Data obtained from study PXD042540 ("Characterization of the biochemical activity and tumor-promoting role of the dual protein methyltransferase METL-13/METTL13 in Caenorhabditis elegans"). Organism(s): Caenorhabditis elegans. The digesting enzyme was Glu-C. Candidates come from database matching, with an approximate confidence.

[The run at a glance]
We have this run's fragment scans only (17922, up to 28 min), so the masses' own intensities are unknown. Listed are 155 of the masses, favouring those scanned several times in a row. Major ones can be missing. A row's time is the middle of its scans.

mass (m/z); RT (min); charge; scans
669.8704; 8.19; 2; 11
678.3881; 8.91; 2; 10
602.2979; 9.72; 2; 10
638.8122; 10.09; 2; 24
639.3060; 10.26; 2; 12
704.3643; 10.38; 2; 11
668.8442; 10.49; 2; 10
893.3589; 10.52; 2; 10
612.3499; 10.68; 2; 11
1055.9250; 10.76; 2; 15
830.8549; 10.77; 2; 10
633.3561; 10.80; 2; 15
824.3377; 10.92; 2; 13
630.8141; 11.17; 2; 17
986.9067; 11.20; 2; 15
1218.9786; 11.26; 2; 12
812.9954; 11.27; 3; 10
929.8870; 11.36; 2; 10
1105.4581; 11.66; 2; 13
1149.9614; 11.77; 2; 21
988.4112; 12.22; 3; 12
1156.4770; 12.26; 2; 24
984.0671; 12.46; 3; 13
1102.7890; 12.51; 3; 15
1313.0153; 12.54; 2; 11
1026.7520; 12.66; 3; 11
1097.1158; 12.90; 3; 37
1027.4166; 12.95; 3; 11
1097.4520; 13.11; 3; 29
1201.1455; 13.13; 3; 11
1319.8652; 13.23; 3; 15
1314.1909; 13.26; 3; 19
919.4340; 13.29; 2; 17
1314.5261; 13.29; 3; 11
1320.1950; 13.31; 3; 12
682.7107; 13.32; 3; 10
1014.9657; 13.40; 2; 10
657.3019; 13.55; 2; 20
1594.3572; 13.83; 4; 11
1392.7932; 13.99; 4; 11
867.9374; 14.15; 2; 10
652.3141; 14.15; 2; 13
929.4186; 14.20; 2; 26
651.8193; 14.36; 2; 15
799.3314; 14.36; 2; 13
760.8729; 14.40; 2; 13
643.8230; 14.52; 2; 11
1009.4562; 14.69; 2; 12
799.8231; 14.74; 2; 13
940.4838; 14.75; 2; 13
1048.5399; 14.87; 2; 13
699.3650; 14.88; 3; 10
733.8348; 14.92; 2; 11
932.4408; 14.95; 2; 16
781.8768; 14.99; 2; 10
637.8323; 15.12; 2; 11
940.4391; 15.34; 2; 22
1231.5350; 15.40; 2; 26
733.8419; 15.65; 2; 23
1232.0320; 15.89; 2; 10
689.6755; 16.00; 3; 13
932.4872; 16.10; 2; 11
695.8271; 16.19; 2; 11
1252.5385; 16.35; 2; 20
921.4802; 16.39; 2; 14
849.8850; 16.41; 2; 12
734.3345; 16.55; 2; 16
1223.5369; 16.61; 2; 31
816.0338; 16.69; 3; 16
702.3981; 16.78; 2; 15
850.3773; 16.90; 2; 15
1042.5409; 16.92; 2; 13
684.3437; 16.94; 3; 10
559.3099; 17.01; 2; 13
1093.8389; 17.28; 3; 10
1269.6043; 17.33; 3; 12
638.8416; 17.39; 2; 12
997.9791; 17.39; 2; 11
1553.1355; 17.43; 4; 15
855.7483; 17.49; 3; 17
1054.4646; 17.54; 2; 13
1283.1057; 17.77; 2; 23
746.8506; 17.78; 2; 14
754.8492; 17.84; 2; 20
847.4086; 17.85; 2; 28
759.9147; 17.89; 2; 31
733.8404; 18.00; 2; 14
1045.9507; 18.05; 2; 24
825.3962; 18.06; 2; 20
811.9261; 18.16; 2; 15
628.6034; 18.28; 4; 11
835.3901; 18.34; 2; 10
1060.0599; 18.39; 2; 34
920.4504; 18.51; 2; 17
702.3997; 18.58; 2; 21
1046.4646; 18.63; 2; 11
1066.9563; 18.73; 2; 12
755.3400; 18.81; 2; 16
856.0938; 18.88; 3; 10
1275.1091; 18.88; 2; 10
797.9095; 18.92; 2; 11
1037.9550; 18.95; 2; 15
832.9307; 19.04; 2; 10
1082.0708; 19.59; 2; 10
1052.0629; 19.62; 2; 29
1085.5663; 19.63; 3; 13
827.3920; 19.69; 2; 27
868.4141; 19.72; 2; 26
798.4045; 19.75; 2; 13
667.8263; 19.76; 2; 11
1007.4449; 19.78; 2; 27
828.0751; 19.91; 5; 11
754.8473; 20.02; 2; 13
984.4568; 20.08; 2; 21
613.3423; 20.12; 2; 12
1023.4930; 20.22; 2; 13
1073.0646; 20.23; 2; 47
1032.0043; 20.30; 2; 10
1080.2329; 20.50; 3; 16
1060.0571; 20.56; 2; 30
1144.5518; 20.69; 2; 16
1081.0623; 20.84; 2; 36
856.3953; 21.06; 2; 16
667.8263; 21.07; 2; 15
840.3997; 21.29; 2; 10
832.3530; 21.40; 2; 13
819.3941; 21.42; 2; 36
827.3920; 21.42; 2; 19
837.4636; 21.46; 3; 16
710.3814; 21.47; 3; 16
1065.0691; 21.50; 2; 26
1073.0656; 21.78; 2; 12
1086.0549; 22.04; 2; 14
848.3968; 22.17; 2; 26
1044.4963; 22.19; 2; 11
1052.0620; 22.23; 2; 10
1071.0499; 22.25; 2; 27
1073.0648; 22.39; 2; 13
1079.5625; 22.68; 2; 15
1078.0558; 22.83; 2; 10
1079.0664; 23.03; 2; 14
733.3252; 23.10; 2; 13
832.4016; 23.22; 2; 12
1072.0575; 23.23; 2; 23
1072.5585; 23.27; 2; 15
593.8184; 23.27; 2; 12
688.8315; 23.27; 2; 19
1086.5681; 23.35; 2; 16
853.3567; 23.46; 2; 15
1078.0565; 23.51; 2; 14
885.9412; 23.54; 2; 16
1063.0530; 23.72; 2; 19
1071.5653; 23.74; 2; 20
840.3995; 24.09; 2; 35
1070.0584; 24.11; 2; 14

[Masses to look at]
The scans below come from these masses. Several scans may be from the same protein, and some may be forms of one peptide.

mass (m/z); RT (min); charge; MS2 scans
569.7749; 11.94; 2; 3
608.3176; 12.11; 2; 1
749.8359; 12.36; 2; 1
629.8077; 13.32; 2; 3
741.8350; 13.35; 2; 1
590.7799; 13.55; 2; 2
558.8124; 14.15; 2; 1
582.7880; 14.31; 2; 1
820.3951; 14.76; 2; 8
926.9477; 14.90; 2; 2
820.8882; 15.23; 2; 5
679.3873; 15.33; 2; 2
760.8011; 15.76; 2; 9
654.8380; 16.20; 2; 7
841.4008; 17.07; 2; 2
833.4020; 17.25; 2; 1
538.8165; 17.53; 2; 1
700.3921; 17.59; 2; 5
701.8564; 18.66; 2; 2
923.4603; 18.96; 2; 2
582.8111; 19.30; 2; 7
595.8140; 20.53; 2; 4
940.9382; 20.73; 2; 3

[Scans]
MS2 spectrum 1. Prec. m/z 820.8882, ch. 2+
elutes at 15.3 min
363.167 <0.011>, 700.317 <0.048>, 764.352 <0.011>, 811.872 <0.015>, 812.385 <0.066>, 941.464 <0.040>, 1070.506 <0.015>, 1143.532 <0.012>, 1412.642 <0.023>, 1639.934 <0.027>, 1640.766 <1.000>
Call: IDN[+0.9840]NIEQISSYKSE
Probability correct: 0.45
Not ruled out: IDNN[+0.9840]IEQISSYKSE, 0.40
Localization is not certain.
From: Keratin, type I cytoskeletal 10 (KRT10, P13645, Homo sapiens) (or a close relative), a common contaminant
Marked peaks under the best match: 1070.51: y9, 1412.64: y12, 764.35: y13²⁺, 700.32: b6, 941.46: b8, 812.39: p-NH3²⁺, 1640.77: p

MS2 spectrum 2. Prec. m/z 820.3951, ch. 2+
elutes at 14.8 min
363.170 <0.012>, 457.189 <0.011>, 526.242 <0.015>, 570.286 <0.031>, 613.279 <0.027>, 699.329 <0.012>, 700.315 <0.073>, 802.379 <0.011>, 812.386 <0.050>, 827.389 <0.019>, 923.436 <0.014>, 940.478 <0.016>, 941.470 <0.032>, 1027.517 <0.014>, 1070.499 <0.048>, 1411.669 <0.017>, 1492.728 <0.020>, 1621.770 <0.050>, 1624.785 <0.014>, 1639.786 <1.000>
Call: IDNNIEQISSYKSE
Probability correct: 0.99
From: Keratin, type I cytoskeletal 10 (KRT10, P13645, Homo sapiens) (or a close relative), a common contaminant
Marked peaks: 526.24: y4, 613.28: y5, 700.32: y6, 941.47: y8, 1070.50: y9, 1411.67: y12, 570.29: b5, 699.33: b6, 827.39: b7, 940.48: b8, 1027.52: b9, 1492.73: b13, 923.44: b8-NH3, 1639.79: p

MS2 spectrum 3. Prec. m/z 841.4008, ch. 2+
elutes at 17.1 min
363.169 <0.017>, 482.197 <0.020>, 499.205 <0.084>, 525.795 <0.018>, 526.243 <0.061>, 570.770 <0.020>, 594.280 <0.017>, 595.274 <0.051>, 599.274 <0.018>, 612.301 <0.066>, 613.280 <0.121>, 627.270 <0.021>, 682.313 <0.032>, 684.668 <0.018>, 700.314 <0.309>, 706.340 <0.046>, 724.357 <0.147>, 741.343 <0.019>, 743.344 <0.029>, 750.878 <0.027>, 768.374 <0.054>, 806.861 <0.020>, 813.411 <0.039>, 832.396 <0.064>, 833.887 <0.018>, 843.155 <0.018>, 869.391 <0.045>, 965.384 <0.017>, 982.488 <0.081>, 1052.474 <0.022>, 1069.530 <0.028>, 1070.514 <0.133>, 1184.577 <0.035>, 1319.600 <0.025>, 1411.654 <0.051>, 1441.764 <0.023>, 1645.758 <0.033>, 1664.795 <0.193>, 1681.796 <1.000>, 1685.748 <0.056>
Compared with scan 2, the neutral mass is about 42.01 Da heavier. Recurring here: that scan's y4, y5, y6, y9 and y12. Moved by the same mass: scan 2's b5 to 612.30, b6 to 741.34, b7 to 869.39, b8 to 982.49, b9 to 1069.53.
Call: [+42.0106]-IDNNIEQISSYKSE
Probability correct: 0.75
From: Keratin, type I cytoskeletal 10 (KRT10, P13645, Homo sapiens) (or a close relative), a common contaminant, if the peptide is right
Marked peaks: 526.24: y4, 613.28: y5, 700.31: y6, 813.41: y7, 1070.51: y9, 1411.65: y12, 706.34: y12²⁺, 499.21: b4, 612.30: b5, 741.34: b6, 869.39: b7, 982.49: b8, 1069.53: b9, 1319.60: b11, 724.36: b12²⁺, 682.31: y6-H2O, 482.20: b4-NH3, 594.28: b5-H2O, 595.27: b5-NH3, 1052.47: b9-NH3, 832.40: p-H2O²⁺, 1681.80: p

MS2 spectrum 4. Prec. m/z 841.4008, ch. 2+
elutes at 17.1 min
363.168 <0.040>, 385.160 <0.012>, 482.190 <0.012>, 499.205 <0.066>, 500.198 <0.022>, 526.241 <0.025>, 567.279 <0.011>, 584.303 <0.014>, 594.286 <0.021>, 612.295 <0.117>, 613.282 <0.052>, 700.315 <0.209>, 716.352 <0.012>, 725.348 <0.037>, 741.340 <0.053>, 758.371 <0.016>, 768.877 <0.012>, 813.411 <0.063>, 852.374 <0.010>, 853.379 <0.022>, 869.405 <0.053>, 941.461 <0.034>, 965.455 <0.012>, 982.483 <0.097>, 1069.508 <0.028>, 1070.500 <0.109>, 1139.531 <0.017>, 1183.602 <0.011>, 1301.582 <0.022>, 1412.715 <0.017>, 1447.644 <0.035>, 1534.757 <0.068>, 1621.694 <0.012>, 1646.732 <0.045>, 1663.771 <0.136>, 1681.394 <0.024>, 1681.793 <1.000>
Compared with scan 2, the neutral mass is about 42.01 Da heavier. Shared peaks include scan 2's y4, y5, y6, y8 and y9. Shifted by that mass: scan 2's b5 to 612.30, b6 to 741.34, b7 to 869.41, b8 to 982.48, b9 to 1069.51.
Call: [+42.0106]-IDNNIEQISSYKSE
Probability correct: 0.60
From: Keratin, type I cytoskeletal 10 (KRT10, P13645, Homo sapiens) (or a close relative), a common contaminant, if the peptide is right
Marked peaks: 526.24: y4, 613.28: y5, 700.32: y6, 813.41: y7, 941.46: y8, 1070.50: y9, 1183.60: y10, 499.21: b4, 612.30: b5, 741.34: b6, 869.41: b7, 982.48: b8, 1069.51: b9, 1534.76: b13, 482.19: b4-NH3, 594.29: b5-H2O, 852.37: b7-NH3, 965.46: b8-NH3, 1139.53: b10-NH3, 1301.58: b11-H2O, 584.30: a5, 1681.79: p

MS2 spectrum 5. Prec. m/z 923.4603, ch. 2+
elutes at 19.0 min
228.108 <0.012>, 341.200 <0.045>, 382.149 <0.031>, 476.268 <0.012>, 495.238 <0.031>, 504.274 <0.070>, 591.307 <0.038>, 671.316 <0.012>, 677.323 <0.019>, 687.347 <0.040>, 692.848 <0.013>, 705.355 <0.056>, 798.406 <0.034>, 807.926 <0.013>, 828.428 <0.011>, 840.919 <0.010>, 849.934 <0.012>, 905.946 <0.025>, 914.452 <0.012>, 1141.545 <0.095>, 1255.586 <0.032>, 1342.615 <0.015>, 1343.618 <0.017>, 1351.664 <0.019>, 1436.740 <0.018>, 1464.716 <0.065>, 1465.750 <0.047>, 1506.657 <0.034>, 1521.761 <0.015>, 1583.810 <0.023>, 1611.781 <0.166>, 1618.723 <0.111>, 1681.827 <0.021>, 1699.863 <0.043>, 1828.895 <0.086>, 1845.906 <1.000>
Call: NILYSNPSEHPVLFSE
Probability correct: 0.90
From: Actin-related protein 4 (swsn-6, Q9N4N4)
Marked peaks: 495.24: y4, 828.43: y7, 1141.55: y10, 1255.59: y11, 1342.62: y12, 504.27: b4, 591.31: b5, 705.36: b6, 1351.66: b12, 1464.72: b13, 1611.78: b14, 849.93: b15²⁺, 687.35: b6-H2O, 1681.83: b15-NH3, 840.92: b15-H2O²⁺, 1436.74: a13, 1583.81: a14, 914.45: p-H2O²⁺, 1343.62: y12 13C

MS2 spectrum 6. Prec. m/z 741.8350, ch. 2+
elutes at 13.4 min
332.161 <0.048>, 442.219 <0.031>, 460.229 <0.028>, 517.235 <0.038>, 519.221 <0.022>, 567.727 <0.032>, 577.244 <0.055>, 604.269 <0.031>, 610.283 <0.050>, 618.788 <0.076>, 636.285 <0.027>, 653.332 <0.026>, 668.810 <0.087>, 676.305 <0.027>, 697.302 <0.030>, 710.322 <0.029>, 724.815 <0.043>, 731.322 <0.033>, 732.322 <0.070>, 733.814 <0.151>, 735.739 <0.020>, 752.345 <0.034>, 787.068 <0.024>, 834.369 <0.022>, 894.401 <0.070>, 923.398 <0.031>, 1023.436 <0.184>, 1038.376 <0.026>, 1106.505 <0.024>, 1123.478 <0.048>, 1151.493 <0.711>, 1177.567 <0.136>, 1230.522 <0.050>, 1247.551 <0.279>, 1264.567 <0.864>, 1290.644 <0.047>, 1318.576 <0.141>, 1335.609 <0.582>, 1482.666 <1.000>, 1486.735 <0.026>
Call: NNMRSQYEQLAE
Probability correct: 0.99
From: Keratin, type I cytoskeletal 10 (KRT10, P13645, Homo sapiens) (or a close relative), a common contaminant
Marked peaks: 752.35: y6, 731.32: b6, 894.40: b7, 1023.44: b8, 1151.49: b9, 1264.57: b10, 1335.61: b11, 1106.51: y9-NH3, 618.79: y10-H2O²⁺, 676.31: y11-NH3²⁺, 567.73: b9-NH3²⁺, 1247.55: b10-NH3, 1318.58: b11-NH3, 1482.67: p

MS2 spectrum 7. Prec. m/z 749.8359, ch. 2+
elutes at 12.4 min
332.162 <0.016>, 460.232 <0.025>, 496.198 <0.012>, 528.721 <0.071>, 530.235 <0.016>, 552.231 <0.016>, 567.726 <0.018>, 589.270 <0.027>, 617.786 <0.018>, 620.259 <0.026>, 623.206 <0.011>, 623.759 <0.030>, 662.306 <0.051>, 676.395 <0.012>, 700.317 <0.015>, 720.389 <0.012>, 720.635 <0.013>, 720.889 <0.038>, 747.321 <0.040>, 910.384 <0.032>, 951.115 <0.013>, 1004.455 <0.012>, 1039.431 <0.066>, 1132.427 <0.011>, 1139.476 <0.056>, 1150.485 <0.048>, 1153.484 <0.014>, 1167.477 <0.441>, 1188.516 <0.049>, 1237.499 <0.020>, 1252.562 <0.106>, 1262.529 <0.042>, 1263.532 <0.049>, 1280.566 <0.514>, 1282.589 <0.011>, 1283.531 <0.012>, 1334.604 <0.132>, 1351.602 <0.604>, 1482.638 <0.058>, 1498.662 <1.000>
Compared with scan 6, this peptide measures about 16.00 Da heavier. Moved by the same mass: that scan's b6 to 747.32, b7 to 910.38, b8 to 1039.43, b9 to 1167.48, b10 to 1280.57.
Call: NNM[+15.9949]RSQYEQLAE
Probability correct: 0.99
From: Keratin, type I cytoskeletal 10 (KRT10, P13645, Homo sapiens) (or a close relative), a common contaminant
Marked peaks: 460.23: y4, 747.32: b6, 910.38: b7, 1039.43: b8, 1167.48: b9, 1280.57: b10, 1351.60: b11, 1252.56: y10-H2O, 1263.53: b10-NH3, 1498.66: p

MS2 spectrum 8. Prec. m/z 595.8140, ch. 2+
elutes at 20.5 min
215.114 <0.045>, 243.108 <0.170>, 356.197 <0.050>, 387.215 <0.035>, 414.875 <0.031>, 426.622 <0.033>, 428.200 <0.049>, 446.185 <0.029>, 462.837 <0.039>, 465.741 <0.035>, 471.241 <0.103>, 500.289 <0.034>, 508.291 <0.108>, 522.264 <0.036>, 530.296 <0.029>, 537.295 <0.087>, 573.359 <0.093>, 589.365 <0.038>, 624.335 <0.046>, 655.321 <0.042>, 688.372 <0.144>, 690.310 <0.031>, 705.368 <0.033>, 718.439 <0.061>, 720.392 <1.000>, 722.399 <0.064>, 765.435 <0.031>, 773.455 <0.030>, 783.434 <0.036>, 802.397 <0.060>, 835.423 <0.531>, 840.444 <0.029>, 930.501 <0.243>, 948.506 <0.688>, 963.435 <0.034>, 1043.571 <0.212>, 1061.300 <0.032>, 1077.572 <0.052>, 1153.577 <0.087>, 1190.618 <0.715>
Call: IEIDPSKFLE
Probability correct: 0.99
From: Small-subunit processome (CELE_F27C1.6, P91280)
Marked peaks: 720.39: y6, 835.42: y7, 948.51: y8, 471.24: b4, 655.32: b6, 783.43: b7, 930.50: b8, 465.74: b8²⁺, 1043.57: b9

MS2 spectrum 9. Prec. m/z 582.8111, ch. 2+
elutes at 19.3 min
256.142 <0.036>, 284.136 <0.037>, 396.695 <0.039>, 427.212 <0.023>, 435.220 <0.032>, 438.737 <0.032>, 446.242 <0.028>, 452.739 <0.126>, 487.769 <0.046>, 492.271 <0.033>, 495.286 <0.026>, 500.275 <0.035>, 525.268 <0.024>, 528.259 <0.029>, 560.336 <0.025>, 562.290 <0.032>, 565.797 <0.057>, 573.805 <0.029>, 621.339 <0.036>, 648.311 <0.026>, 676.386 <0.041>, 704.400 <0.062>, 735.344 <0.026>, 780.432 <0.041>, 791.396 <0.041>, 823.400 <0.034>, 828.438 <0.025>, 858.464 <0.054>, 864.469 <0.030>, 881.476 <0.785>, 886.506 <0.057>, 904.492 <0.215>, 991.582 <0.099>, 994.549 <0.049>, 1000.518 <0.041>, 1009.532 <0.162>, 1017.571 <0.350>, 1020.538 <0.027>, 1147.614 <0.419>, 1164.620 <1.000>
Call: [+42.0106]-IQTYRSLLE
Probability correct: 0.90
From: Keratin, type I cytoskeletal 10 (KRT10, P13645, Homo sapiens) (or a close relative), a common contaminant
Marked peaks: 780.43: y6, 881.48: y7, 1009.53: y8, 791.40: b6, 904.49: b7, 452.74: b7²⁺, 1017.57: b8, 500.28: b8-H2O²⁺, 573.81: p-H2O²⁺, 1164.62: p

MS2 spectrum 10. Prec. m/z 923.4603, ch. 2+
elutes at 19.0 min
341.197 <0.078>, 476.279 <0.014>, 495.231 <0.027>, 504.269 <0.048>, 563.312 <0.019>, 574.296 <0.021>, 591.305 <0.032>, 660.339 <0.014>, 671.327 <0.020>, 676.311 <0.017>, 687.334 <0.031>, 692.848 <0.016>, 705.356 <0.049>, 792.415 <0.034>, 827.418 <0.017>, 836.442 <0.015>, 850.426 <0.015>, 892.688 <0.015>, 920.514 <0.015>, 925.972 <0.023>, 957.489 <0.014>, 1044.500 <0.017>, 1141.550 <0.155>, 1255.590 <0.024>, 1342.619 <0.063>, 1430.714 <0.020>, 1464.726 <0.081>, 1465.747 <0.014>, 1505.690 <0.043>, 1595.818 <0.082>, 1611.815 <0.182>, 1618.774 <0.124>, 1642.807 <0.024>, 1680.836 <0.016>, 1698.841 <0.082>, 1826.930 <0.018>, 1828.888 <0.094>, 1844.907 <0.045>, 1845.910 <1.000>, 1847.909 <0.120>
The same precursor as scan 5 and at about the same time. Shared peaks include that scan's b5, b6, b13, b14, y10, y11 and y12.
Call: NILYSNPSEHPVLFSE
Probability correct: 0.99
From: Actin-related protein 4 (swsn-6, Q9N4N4)
Marked peaks: 1044.50: y9, 1141.55: y10, 1255.59: y11, 1342.62: y12, 1505.69: y13, 1618.77: y14, 591.31: b5, 705.36: b6, 1464.73: b13, 1611.82: b14, 1698.84: b15, 1680.84: b15-H2O

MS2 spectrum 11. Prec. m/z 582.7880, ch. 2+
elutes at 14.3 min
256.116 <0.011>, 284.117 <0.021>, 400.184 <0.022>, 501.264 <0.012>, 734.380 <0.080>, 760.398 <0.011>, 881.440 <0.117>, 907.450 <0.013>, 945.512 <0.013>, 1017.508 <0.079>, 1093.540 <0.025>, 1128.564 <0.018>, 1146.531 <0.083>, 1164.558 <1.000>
Call: [+26.0157]-AWFNEKSKE
Probability correct: 0.35
From: Keratin, type I cytoskeletal 10 (KRT10, P13645, Homo sapiens) (or a close relative), a common contaminant, if the peptide is right
Marked peaks: 734.38: y6, 881.44: y7, 1017.51: b8

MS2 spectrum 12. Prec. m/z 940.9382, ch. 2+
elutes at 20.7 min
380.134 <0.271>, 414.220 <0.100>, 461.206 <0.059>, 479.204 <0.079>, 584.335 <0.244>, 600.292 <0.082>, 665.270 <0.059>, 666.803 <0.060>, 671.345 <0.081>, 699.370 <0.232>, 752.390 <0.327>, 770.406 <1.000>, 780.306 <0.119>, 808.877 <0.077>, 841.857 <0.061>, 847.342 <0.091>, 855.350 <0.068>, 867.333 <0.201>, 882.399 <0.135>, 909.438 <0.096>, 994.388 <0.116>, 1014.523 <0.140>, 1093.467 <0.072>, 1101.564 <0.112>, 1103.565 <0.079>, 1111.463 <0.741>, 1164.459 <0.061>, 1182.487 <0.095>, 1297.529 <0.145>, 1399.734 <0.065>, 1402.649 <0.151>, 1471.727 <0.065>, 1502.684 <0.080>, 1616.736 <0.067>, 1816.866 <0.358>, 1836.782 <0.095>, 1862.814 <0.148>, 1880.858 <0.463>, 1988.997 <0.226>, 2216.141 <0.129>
Call: QLATAVDAPFSDDAVDM[+15.9949]V
Probability correct: 0.90
From: Phosphorylated adapter RNA export protein (CELE_Y71H2B.2, Q9N4E8)
Marked peaks: 665.27: y6, 780.31: y7, 867.33: y8, 1111.46: y10, 1182.49: y11, 1297.53: y12, 584.34: b6, 699.37: b7, 770.41: b8, 1014.52: b10, 1101.56: b11, 1402.65: b14, 1616.74: b16, 461.21: y4-H2O, 1093.47: y10-H2O, 752.39: b8-H2O, 1880.86: p

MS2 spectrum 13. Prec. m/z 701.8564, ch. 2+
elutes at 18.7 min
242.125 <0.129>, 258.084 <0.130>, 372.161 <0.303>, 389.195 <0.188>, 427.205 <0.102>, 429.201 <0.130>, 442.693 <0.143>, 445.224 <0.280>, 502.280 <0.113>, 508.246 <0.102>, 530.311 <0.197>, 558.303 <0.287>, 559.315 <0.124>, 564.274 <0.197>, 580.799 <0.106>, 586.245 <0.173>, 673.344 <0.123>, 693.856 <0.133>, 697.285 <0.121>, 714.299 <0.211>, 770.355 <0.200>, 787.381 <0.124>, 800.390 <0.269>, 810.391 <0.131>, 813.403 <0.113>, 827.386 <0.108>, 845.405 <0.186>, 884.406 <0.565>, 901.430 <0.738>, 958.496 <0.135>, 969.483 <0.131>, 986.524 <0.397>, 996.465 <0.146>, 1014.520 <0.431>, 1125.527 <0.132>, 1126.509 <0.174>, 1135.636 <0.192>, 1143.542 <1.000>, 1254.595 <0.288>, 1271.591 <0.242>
Call: LTTEIDNNIEQI
Probability correct: 0.99
From: Keratin, type I cytoskeletal 10 (KRT10, P13645, Homo sapiens) (or a close relative), a common contaminant
Marked peaks: 502.28: y4, 845.41: y7, 958.50: y8, 445.22: b4, 558.30: b5, 673.34: b6, 787.38: b7, 901.43: b8, 1014.52: b9, 1143.54: b10, 1271.59: b11, 827.39: y7-H2O, 770.36: b7-NH3, 884.41: b8-NH3, 1125.53: b10-H2O, 1126.51: b10-NH3, 1254.60: b11-NH3

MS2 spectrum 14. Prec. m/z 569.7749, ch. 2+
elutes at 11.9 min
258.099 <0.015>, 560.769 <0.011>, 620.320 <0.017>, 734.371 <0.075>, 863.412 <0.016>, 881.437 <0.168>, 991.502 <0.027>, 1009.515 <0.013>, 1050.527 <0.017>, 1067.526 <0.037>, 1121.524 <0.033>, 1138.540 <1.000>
Call: AWFNEKSKE
Probability correct: 0.99
From: Keratin, type I cytoskeletal 10 (KRT10, P13645, Homo sapiens) (or a close relative), a common contaminant
Marked peaks: 620.32: y5, 734.37: y6, 881.44: y7, 1067.53: y8, 863.41: b7, 991.50: b8, 560.77: p-H2O²⁺

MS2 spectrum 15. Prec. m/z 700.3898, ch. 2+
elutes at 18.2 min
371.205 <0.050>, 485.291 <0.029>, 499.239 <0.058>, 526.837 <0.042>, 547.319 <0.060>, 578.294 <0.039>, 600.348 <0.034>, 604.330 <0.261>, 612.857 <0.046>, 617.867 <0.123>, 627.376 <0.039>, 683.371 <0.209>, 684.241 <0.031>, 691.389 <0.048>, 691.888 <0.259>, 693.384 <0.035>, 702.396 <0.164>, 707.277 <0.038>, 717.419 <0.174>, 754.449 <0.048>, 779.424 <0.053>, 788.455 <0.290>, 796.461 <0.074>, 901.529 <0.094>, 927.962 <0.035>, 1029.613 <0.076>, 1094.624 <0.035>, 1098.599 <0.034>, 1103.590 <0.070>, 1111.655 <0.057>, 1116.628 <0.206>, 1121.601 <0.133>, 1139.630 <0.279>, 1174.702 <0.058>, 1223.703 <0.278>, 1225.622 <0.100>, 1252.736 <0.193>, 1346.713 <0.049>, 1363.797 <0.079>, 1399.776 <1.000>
Call: [+42.0106]-LQSQLALKQSLE
Probability correct: 0.85
From: Keratin, type I cytoskeletal 10 (KRT10, P13645, Homo sapiens) (or a close relative), a common contaminant
Marked peaks: 604.33: y5, 717.42: y6, 788.46: y7, 901.53: y8, 1029.61: y9, 1116.63: y10, 683.37: b6, 796.46: b7, 1139.63: b10, 1252.74: b11, 1098.60: y10-H2O, 779.42: b7-NH3, 617.87: b11-H2O²⁺, 1111.66: a10, 691.39: p-H2O²⁺, 691.89: p-NH3²⁺, 1399.78: p

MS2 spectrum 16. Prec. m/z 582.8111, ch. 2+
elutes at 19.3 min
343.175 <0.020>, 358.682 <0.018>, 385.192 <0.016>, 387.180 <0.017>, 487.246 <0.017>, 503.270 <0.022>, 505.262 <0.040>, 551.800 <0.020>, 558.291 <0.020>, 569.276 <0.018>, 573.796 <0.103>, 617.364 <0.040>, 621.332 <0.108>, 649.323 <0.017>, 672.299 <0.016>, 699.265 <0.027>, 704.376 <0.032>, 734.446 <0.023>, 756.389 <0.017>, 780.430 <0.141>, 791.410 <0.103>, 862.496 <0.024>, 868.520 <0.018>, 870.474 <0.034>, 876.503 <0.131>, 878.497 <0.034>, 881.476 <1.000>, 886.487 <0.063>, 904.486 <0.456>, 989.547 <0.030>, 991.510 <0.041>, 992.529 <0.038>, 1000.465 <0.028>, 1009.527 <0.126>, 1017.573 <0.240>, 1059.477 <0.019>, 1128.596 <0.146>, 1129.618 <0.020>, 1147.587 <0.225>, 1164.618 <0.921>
The same precursor as scan 9 and at about the same time. Recurring here: that scan's b6, b7, b8, y6, y7 and y8.
Call: [+42.0106]-IQTYRSLLE
Probability correct: 0.90
From: Keratin, type I cytoskeletal 10 (KRT10, P13645, Homo sapiens) (or a close relative), a common contaminant
Marked peaks: 617.36: y5, 780.43: y6, 881.48: y7, 1009.53: y8, 505.26: y8²⁺, 704.38: b5, 791.41: b6, 904.49: b7, 1017.57: b8, 991.51: y8-H2O, 886.49: b7-H2O, 876.50: a7

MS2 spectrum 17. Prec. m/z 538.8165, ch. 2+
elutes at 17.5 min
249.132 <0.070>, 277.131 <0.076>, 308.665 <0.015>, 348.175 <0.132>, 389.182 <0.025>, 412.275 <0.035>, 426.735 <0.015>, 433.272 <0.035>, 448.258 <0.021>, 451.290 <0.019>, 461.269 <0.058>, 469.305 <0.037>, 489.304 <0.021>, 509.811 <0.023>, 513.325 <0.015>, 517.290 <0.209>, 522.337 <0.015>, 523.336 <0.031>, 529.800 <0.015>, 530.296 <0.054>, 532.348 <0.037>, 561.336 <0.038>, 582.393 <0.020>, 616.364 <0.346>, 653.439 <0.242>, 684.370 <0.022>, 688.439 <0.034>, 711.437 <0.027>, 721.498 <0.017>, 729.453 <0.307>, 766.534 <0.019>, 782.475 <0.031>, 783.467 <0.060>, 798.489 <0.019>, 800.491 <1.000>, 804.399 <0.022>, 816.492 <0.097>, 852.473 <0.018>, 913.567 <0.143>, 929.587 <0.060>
Call: YLALVKQLE
Probability correct: 0.99
From: U4/U6 small nuclear ribonucleoprotein Prp31 (prp-31, Q9N592)
Marked peaks: 517.29: y4, 616.36: y5, 729.45: y6, 800.49: y7, 913.57: y8, 461.27: b4, 688.44: b6, 816.49: b7, 929.59: b8, 711.44: y6-H2O, 782.48: y7-H2O, 783.47: y7-NH3, 798.49: b7-H2O

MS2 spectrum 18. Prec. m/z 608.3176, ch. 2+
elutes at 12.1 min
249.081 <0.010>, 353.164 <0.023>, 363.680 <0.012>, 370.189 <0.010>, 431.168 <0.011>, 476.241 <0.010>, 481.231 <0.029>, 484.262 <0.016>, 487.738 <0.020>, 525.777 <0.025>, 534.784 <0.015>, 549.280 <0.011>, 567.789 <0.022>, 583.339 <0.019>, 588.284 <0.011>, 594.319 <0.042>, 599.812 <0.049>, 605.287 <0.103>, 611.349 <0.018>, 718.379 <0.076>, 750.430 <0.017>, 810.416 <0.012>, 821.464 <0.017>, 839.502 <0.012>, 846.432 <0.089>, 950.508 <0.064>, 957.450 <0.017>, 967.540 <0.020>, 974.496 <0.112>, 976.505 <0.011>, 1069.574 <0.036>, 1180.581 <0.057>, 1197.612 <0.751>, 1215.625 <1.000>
Call: QLQQIRAETE
Probability correct: 0.99
From: Keratin, type I cytoskeletal 10 (KRT10, P13645, Homo sapiens) (or a close relative), a common contaminant
Marked peaks: 605.29: y5, 718.38: y6, 846.43: y7, 974.50: y8, 611.35: b5, 967.54: b8, 484.26: b8²⁺, 534.78: b9²⁺, 957.45: y8-NH3, 1069.57: y9-H2O, 481.23: b4-NH3, 594.32: b5-NH3, 750.43: b6-NH3, 821.46: b7-NH3, 950.51: b8-NH3, 599.81: p-NH3²⁺, 1215.63: p

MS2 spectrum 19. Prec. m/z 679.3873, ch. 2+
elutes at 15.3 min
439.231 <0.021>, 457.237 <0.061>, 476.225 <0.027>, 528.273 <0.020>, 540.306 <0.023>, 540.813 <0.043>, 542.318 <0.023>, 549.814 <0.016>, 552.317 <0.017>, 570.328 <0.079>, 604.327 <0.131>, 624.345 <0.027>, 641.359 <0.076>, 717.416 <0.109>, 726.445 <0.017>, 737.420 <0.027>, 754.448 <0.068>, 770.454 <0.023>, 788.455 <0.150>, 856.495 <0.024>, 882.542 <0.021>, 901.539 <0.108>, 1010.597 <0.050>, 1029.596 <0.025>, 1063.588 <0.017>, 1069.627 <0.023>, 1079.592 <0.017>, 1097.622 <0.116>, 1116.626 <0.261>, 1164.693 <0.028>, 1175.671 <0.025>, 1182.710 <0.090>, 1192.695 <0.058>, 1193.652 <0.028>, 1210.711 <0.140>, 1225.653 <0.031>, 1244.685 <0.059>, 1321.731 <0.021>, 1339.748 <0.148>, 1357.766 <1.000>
Against scan 15, the neutral mass is about 42.01 Da lighter. Shared peaks include that scan's y5, y6, y7, y8, y9 and y10. Shifted by that mass: scan 15's b6 to 641.36, b7 to 754.45, b10 to 1097.62, b11 to 1210.71.
Call: LQSQLALKQSLE
Probability correct: 0.99
From: Keratin, type I cytoskeletal 10 (KRT10, P13645, Homo sapiens) (or a close relative), a common contaminant
Marked peaks: 604.33: y5, 717.42: y6, 788.46: y7, 901.54: y8, 1029.60: y9, 1116.63: y10, 1244.69: y11, 457.24: b4, 570.33: b5, 641.36: b6, 754.45: b7, 882.54: b8, 1010.60: b9, 1097.62: b10, 1210.71: b11, 770.45: y7-H2O, 549.81: y10-H2O²⁺, 439.23: b4-H2O, 552.32: b5-H2O, 624.35: b6-NH3, 737.42: b7-NH3, 540.31: b10-H2O²⁺, 540.81: b10-NH3²⁺, 1192.70: b11-H2O, 1357.77: p

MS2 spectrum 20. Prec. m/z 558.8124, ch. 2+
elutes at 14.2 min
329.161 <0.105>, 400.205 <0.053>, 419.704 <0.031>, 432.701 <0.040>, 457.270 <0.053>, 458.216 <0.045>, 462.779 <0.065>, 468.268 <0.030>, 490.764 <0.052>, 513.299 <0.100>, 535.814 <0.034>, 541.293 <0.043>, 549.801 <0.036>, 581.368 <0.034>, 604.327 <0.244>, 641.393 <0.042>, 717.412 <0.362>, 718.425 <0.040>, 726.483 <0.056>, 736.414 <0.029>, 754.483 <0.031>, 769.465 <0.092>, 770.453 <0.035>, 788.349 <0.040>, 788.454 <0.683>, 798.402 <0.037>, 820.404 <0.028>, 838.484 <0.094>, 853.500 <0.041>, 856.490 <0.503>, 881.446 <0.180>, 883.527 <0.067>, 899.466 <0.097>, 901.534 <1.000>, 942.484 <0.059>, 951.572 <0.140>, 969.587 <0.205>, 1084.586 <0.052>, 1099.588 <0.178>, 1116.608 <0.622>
Compared with scan 19, this peptide measures about 241.15 Da lighter. Shared peaks include that scan's y5, y6, y7 and y8. Moved by the same mass: that scan's b7 to 513.30 (b5 here), b8 to 641.39 (b6 here), b9 to 769.47 (b7 here), b10 to 856.49 (b8 here).
Call: SQLALKQSLE
Probability correct: 0.99
From: Keratin, type I cytoskeletal 10 (KRT10, P13645, Homo sapiens) (or a close relative), a common contaminant
Marked peaks: 604.33: y5, 717.41: y6, 788.45: y7, 901.53: y8, 513.30: b5, 641.39: b6, 769.47: b7, 856.49: b8, 969.59: b9, 458.22: y4-H2O, 770.45: y7-H2O, 883.53: y8-H2O, 838.48: b8-H2O, 951.57: b9-H2O, 549.80: p-H2O²⁺

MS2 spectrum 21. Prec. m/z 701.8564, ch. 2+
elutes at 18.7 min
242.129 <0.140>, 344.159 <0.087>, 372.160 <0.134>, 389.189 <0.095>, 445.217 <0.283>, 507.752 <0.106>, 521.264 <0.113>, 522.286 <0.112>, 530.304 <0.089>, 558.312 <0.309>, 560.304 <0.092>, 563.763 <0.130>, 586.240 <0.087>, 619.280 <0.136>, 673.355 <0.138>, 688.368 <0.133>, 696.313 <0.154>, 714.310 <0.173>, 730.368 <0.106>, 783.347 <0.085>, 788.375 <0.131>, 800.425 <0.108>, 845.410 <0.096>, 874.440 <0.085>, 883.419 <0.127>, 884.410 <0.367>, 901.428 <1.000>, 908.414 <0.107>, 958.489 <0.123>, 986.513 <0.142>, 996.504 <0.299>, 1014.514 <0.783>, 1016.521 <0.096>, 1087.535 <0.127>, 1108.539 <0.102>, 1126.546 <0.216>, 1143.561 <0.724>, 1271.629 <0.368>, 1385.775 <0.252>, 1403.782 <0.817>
Same precursor as scan 13 and at about the same time. Shared peaks include that scan's b5, b6, b8, b9, b10, y7 and y8.
Call: LTTEIDNNIEQI
Probability correct: 0.99
From: Keratin, type I cytoskeletal 10 (KRT10, P13645, Homo sapiens) (or a close relative), a common contaminant
Marked peaks: 730.37: y6, 845.41: y7, 958.49: y8, 1087.54: y9, 558.31: b5, 673.36: b6, 901.43: b8, 1014.51: b9, 1143.56: b10, 1271.63: b11, 883.42: b8-H2O, 884.41: b8-NH3, 996.50: b9-H2O, 1126.55: b10-NH3

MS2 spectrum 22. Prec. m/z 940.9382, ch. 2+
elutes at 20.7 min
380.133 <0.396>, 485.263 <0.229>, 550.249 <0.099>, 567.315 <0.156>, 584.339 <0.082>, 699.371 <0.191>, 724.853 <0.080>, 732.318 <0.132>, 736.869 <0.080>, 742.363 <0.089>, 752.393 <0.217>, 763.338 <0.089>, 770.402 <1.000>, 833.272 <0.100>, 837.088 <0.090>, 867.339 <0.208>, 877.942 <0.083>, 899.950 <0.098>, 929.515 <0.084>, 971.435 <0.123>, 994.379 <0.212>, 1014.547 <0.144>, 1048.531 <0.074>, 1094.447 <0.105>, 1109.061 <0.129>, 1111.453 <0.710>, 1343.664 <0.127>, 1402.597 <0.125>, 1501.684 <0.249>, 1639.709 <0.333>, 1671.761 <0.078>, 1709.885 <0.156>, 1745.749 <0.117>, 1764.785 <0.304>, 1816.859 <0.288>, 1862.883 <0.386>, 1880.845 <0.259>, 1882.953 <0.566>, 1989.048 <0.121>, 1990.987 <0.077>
The same precursor as scan 12 and at about the same time. Shared peaks include scan 12's b6, b7, b8, y8 and y10.
Call: QLATAVDAPFSDDAVDM[+15.9949]V
Probability correct: 0.90
From: Phosphorylated adapter RNA export protein (CELE_Y71H2B.2, Q9N4E8)
Marked peaks: 550.25: y5, 867.34: y8, 1111.45: y10, 1639.71: y16, 485.26: b5, 584.34: b6, 699.37: b7, 770.40: b8, 567.32: b6-NH3, 752.39: b8-H2O, 1745.75: b17-H2O, 1880.85: p

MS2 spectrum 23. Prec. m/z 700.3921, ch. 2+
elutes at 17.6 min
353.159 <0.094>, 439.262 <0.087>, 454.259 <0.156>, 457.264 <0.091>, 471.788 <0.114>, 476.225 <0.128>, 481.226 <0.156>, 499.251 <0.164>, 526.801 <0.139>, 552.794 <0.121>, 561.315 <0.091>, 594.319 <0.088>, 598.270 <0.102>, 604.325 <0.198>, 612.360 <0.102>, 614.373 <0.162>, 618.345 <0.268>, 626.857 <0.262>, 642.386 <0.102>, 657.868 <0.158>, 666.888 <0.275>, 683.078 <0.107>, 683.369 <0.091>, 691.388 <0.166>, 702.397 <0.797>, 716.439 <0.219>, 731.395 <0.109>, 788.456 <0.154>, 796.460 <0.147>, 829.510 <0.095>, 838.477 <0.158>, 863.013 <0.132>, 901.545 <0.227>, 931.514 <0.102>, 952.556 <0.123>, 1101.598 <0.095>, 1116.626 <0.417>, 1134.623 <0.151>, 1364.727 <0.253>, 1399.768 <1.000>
The same precursor as scan 15. Recurring here: scan 15's b6, b7, y5, y7, y8 and y10.
Call: [+42.0106]-LQSQLALKQSLE
Probability correct: 0.85
From: Keratin, type I cytoskeletal 10 (KRT10, P13645, Homo sapiens) (or a close relative), a common contaminant
Marked peaks: 604.33: y5, 788.46: y7, 901.55: y8, 1116.63: y10, 499.25: b4, 683.37: b6, 796.46: b7, 526.80: b9²⁺, 626.86: b11²⁺, 594.32: b5-H2O, 454.26: b8-NH3²⁺, 561.32: b10-H2O²⁺, 618.35: b11-NH3²⁺, 691.39: p-H2O²⁺

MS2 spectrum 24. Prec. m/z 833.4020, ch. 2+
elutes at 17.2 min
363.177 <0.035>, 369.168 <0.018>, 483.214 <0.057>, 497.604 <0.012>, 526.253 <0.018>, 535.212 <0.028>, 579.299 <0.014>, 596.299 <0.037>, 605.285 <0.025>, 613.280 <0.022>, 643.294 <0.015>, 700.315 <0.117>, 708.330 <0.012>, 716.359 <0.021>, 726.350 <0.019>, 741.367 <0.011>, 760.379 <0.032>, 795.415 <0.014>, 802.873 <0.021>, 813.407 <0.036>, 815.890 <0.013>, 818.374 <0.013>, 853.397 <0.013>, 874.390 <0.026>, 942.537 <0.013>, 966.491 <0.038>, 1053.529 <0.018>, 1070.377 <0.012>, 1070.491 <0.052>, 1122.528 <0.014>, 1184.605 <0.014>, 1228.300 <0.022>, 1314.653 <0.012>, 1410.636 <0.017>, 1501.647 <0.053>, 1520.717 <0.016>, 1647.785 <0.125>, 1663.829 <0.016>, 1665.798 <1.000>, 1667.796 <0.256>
Against scan 2, the neutral mass is about 26.01 Da heavier. Shared peaks include that scan's y4, y5, y6 and y9. Moved by the same mass: scan 2's b5 to 596.30, b7 to 853.40, b8 to 966.49, b9 to 1053.53.
Call: [+26.0157]-IDNNIEQISSYKSE
Probability correct: 0.80
From: Keratin, type I cytoskeletal 10 (KRT10, P13645, Homo sapiens) (or a close relative), a common contaminant, if the peptide is right
Marked peaks: 526.25: y4, 613.28: y5, 700.32: y6, 813.41: y7, 1070.49: y9, 483.21: b4, 596.30: b5, 853.40: b7, 966.49: b8, 1053.53: b9, 716.36: b12²⁺, 708.33: b6-NH3, 1122.53: b10-H2O, 1665.80: p

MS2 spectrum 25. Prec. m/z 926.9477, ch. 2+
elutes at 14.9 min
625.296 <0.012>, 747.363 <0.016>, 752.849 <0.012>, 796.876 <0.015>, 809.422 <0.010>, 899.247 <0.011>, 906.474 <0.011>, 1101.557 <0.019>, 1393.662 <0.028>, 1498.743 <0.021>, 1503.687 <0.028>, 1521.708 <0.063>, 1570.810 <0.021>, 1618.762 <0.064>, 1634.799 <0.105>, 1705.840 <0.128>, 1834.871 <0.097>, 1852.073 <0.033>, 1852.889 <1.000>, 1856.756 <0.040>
Compared with scan 7, the neutral mass is about 354.22 Da heavier. Moved by the same mass: scan 7's b6 to 1101.56 (b9 here), b8 to 1393.66 (b11 here), b9 to 1521.71 (b12 here), b10 to 1634.80 (b13 here), b11 to 1705.84 (b14 here).
Call: QLLNNM[+15.9949]RSQYEQLAE
Probability correct: 0.90
From: Keratin, type I cytoskeletal 10 (KRT10, P13645, Homo sapiens) (or a close relative), a common contaminant
Marked peaks: 1101.56: b9, 1393.66: b11, 1521.71: b12, 1634.80: b13, 1705.84: b14, 1503.69: b12-H2O, 752.85: b12-NH3²⁺, 1570.81: b13-CH4SO, 1852.89: p

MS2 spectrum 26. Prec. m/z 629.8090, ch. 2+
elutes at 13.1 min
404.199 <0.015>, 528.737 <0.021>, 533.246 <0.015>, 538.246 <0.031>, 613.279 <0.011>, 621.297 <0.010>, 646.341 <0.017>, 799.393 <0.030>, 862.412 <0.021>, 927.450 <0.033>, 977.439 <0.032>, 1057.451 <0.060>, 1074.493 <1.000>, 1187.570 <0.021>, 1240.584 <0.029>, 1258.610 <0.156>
Call: ALPDDTIEKQE
Probability correct: 0.99
From: Actin-related protein 4 (swsn-6, Q9N4N4)
Marked peaks: 533.25: y4, 646.34: y5, 862.41: y7, 977.44: y8, 1074.49: y9, 1187.57: y10, 613.28: b6, 1057.45: y9-NH3, 528.74: y9-H2O²⁺, 621.30: p-NH3²⁺, 1258.61: p

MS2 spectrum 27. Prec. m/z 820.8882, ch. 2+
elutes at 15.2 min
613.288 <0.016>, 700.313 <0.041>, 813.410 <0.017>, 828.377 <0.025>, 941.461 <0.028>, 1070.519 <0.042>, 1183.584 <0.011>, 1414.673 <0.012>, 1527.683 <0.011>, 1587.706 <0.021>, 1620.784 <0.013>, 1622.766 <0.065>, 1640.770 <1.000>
Call: IDN[+0.9840]NIEQISSYKSE
Probability correct: 0.50
Not ruled out: IDNN[+0.9840]IEQISSYKSE, 0.40
Localization is not certain.
From: Keratin, type I cytoskeletal 10 (KRT10, P13645, Homo sapiens) (or a close relative), a common contaminant
Marked peaks under the best match: 613.29: y5, 813.41: y7, 1070.52: y9, 1183.58: y10, 1527.68: y13, 700.31: b6, 828.38: b7, 941.46: b8, 1640.77: p

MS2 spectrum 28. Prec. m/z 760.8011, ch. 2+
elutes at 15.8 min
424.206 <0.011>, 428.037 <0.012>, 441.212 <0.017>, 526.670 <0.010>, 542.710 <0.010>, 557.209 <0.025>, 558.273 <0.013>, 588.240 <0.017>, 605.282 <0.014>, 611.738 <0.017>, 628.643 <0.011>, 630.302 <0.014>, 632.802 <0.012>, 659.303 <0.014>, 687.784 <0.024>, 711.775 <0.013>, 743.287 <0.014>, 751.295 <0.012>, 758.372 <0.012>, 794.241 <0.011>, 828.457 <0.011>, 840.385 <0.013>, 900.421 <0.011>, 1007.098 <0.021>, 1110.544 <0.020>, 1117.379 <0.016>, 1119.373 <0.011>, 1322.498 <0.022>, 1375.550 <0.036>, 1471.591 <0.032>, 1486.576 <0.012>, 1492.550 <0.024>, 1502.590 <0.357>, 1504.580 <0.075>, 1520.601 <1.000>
Call: no peptide assigned

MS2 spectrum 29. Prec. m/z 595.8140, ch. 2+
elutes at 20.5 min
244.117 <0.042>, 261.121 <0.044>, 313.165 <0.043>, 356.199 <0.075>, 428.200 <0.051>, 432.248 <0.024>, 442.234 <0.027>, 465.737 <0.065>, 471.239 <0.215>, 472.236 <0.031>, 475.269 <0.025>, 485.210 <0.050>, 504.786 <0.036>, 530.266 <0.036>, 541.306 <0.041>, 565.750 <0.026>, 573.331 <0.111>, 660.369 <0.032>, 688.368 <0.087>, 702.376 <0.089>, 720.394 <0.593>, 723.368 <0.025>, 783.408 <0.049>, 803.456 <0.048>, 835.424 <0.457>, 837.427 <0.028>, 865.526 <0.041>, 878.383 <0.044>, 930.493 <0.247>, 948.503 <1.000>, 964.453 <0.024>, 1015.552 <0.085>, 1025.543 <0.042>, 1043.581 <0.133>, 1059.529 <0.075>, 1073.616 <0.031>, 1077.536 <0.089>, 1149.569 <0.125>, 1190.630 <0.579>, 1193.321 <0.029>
The same precursor as scan 8 and at about the same time. Shared peaks include scan 8's b4, b8, b9, y6, y7 and y8.
Call: IEIDPSKFLE
Probability correct: 0.99
From: Small-subunit processome (CELE_F27C1.6, P91280)
Marked peaks: 720.39: y6, 835.42: y7, 948.50: y8, 1077.54: y9, 471.24: b4, 930.49: b8, 1043.58: b9, 702.38: y6-H2O, 1059.53: y9-H2O, 530.27: y9-H2O²⁺, 1190.63: p

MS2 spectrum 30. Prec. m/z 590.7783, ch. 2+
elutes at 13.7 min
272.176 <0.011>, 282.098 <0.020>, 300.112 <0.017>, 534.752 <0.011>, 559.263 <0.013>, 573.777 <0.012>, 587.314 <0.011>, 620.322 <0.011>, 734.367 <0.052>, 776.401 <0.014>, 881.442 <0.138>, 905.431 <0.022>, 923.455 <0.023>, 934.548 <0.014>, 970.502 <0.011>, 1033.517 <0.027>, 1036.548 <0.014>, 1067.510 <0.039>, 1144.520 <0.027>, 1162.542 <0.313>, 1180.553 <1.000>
Relative to scan 14, the neutral mass is about 42.01 Da heavier. The peaks in common include that scan's y5, y6, y7 and y8. Shifted by that mass: that scan's b7 to 905.43, b8 to 1033.52.
Call: [+42.0106]-AWFNEKSKE
Probability correct: 0.85
From: Keratin, type I cytoskeletal 10 (KRT10, P13645, Homo sapiens) (or a close relative), a common contaminant
Marked peaks: 620.32: y5, 734.37: y6, 881.44: y7, 1067.51: y8, 905.43: b7, 1033.52: b8

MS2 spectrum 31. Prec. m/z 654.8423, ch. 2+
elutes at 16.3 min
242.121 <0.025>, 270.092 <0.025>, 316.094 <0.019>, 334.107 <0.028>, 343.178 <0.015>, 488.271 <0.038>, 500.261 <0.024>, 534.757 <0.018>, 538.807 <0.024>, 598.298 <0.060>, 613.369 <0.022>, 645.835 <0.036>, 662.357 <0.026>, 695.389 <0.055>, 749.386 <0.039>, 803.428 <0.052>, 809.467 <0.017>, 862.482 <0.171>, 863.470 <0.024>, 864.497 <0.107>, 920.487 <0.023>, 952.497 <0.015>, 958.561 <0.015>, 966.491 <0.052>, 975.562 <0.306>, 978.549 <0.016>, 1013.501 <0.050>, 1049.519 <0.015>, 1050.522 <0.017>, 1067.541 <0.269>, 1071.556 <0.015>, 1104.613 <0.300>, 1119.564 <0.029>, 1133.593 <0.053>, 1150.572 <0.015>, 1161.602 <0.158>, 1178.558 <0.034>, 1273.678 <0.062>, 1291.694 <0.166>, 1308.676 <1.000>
Call: IQTYRSLLEGE
Probability correct: 0.99
From: Keratin, type I cytoskeletal 10 (KRT10, P13645, Homo sapiens) (or a close relative), a common contaminant
Marked peaks: 803.43: y7, 966.49: y8, 1067.54: y9, 598.30: y10²⁺, 662.36: b5, 749.39: b6, 862.48: b7, 975.56: b8, 1104.61: b9, 1049.52: y9-H2O, 1050.52: y9-NH3, 1178.56: y10-NH3, 645.84: p-H2O²⁺, 1308.68: p

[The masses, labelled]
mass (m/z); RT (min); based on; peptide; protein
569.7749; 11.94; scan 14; AWFNEKSKE; KRT10 of Homo sapiens (or a close relative), a contaminant
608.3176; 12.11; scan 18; QLQQIRAETE; KRT10 of Homo sapiens (or a close relative), a contaminant
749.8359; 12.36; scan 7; NNM[+15.9949]RSQYEQLAE; KRT10 of Homo sapiens (or a close relative), a contaminant
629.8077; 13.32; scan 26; ALPDDTIEKQE; swsn-6
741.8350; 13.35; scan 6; NNMRSQYEQLAE; KRT10 of Homo sapiens (or a close relative), a contaminant
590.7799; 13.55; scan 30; [+42.0106]-AWFNEKSKE; KRT10 of Homo sapiens (or a close relative), a contaminant
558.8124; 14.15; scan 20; SQLALKQSLE; KRT10 of Homo sapiens (or a close relative), a contaminant
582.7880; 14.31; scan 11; [+26.0157]-AWFNEKSKE (only a guess); KRT10 of Homo sapiens (or a close relative), a contaminant, if the peptide is right
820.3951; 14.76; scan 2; IDNNIEQISSYKSE; KRT10 of Homo sapiens (or a close relative), a contaminant
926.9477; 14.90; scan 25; QLLNNM[+15.9949]RSQYEQLAE; KRT10 of Homo sapiens (or a close relative), a contaminant
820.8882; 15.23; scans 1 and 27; IDN[+0.9840]NIEQISSYKSE (site uncertain); KRT10 of Homo sapiens (or a close relative), a contaminant
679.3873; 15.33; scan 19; LQSQLALKQSLE; KRT10 of Homo sapiens (or a close relative), a contaminant
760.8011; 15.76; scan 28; no label; -
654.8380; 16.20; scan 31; IQTYRSLLEGE; KRT10 of Homo sapiens (or a close relative), a contaminant
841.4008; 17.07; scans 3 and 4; [+42.0106]-IDNNIEQISSYKSE (uncertain); KRT10 of Homo sapiens (or a close relative), a contaminant, if the peptide is right
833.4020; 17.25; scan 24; [+26.0157]-IDNNIEQISSYKSE (uncertain); KRT10 of Homo sapiens (or a close relative), a contaminant, if the peptide is right
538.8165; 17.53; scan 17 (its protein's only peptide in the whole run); YLALVKQLE; prp-31 (rests on one peptide)
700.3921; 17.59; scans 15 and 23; [+42.0106]-LQSQLALKQSLE; KRT10 of Homo sapiens (or a close relative), a contaminant
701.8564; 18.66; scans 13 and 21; LTTEIDNNIEQI; KRT10 of Homo sapiens (or a close relative), a contaminant
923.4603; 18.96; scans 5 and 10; NILYSNPSEHPVLFSE; swsn-6
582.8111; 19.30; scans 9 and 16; [+42.0106]-IQTYRSLLE; KRT10 of Homo sapiens (or a close relative), a contaminant
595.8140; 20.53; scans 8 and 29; IEIDPSKFLE; Small-subunit processome (P91280)
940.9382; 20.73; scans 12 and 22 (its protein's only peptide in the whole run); QLATAVDAPFSDDAVDM[+15.9949]V; Phosphorylated adapter RNA export protein (Q9N4E8) (rests on one peptide)

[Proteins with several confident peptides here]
- Scans 1, 2, 6, 7, 9, 13, 14, 15, 16, 18, 19, 20, 21, 23, 25, 27, 30 and 31: 10 peptides of Keratin, type I cytoskeletal 10 (KRT10, P13645, Homo sapiens), a common contaminant. These scans cover residues 316-330, 338-364, 379-390, 417-426 and 446-456 of its 584 residues. Scans 3, 4, 11 and 24 may belong here too.
- Scans 5, 10 and 26: 2 peptides of Actin-related protein 4 (swsn-6, Q9N4N4). These scans cover residues 46-56 and 115-130 of its 436 residues.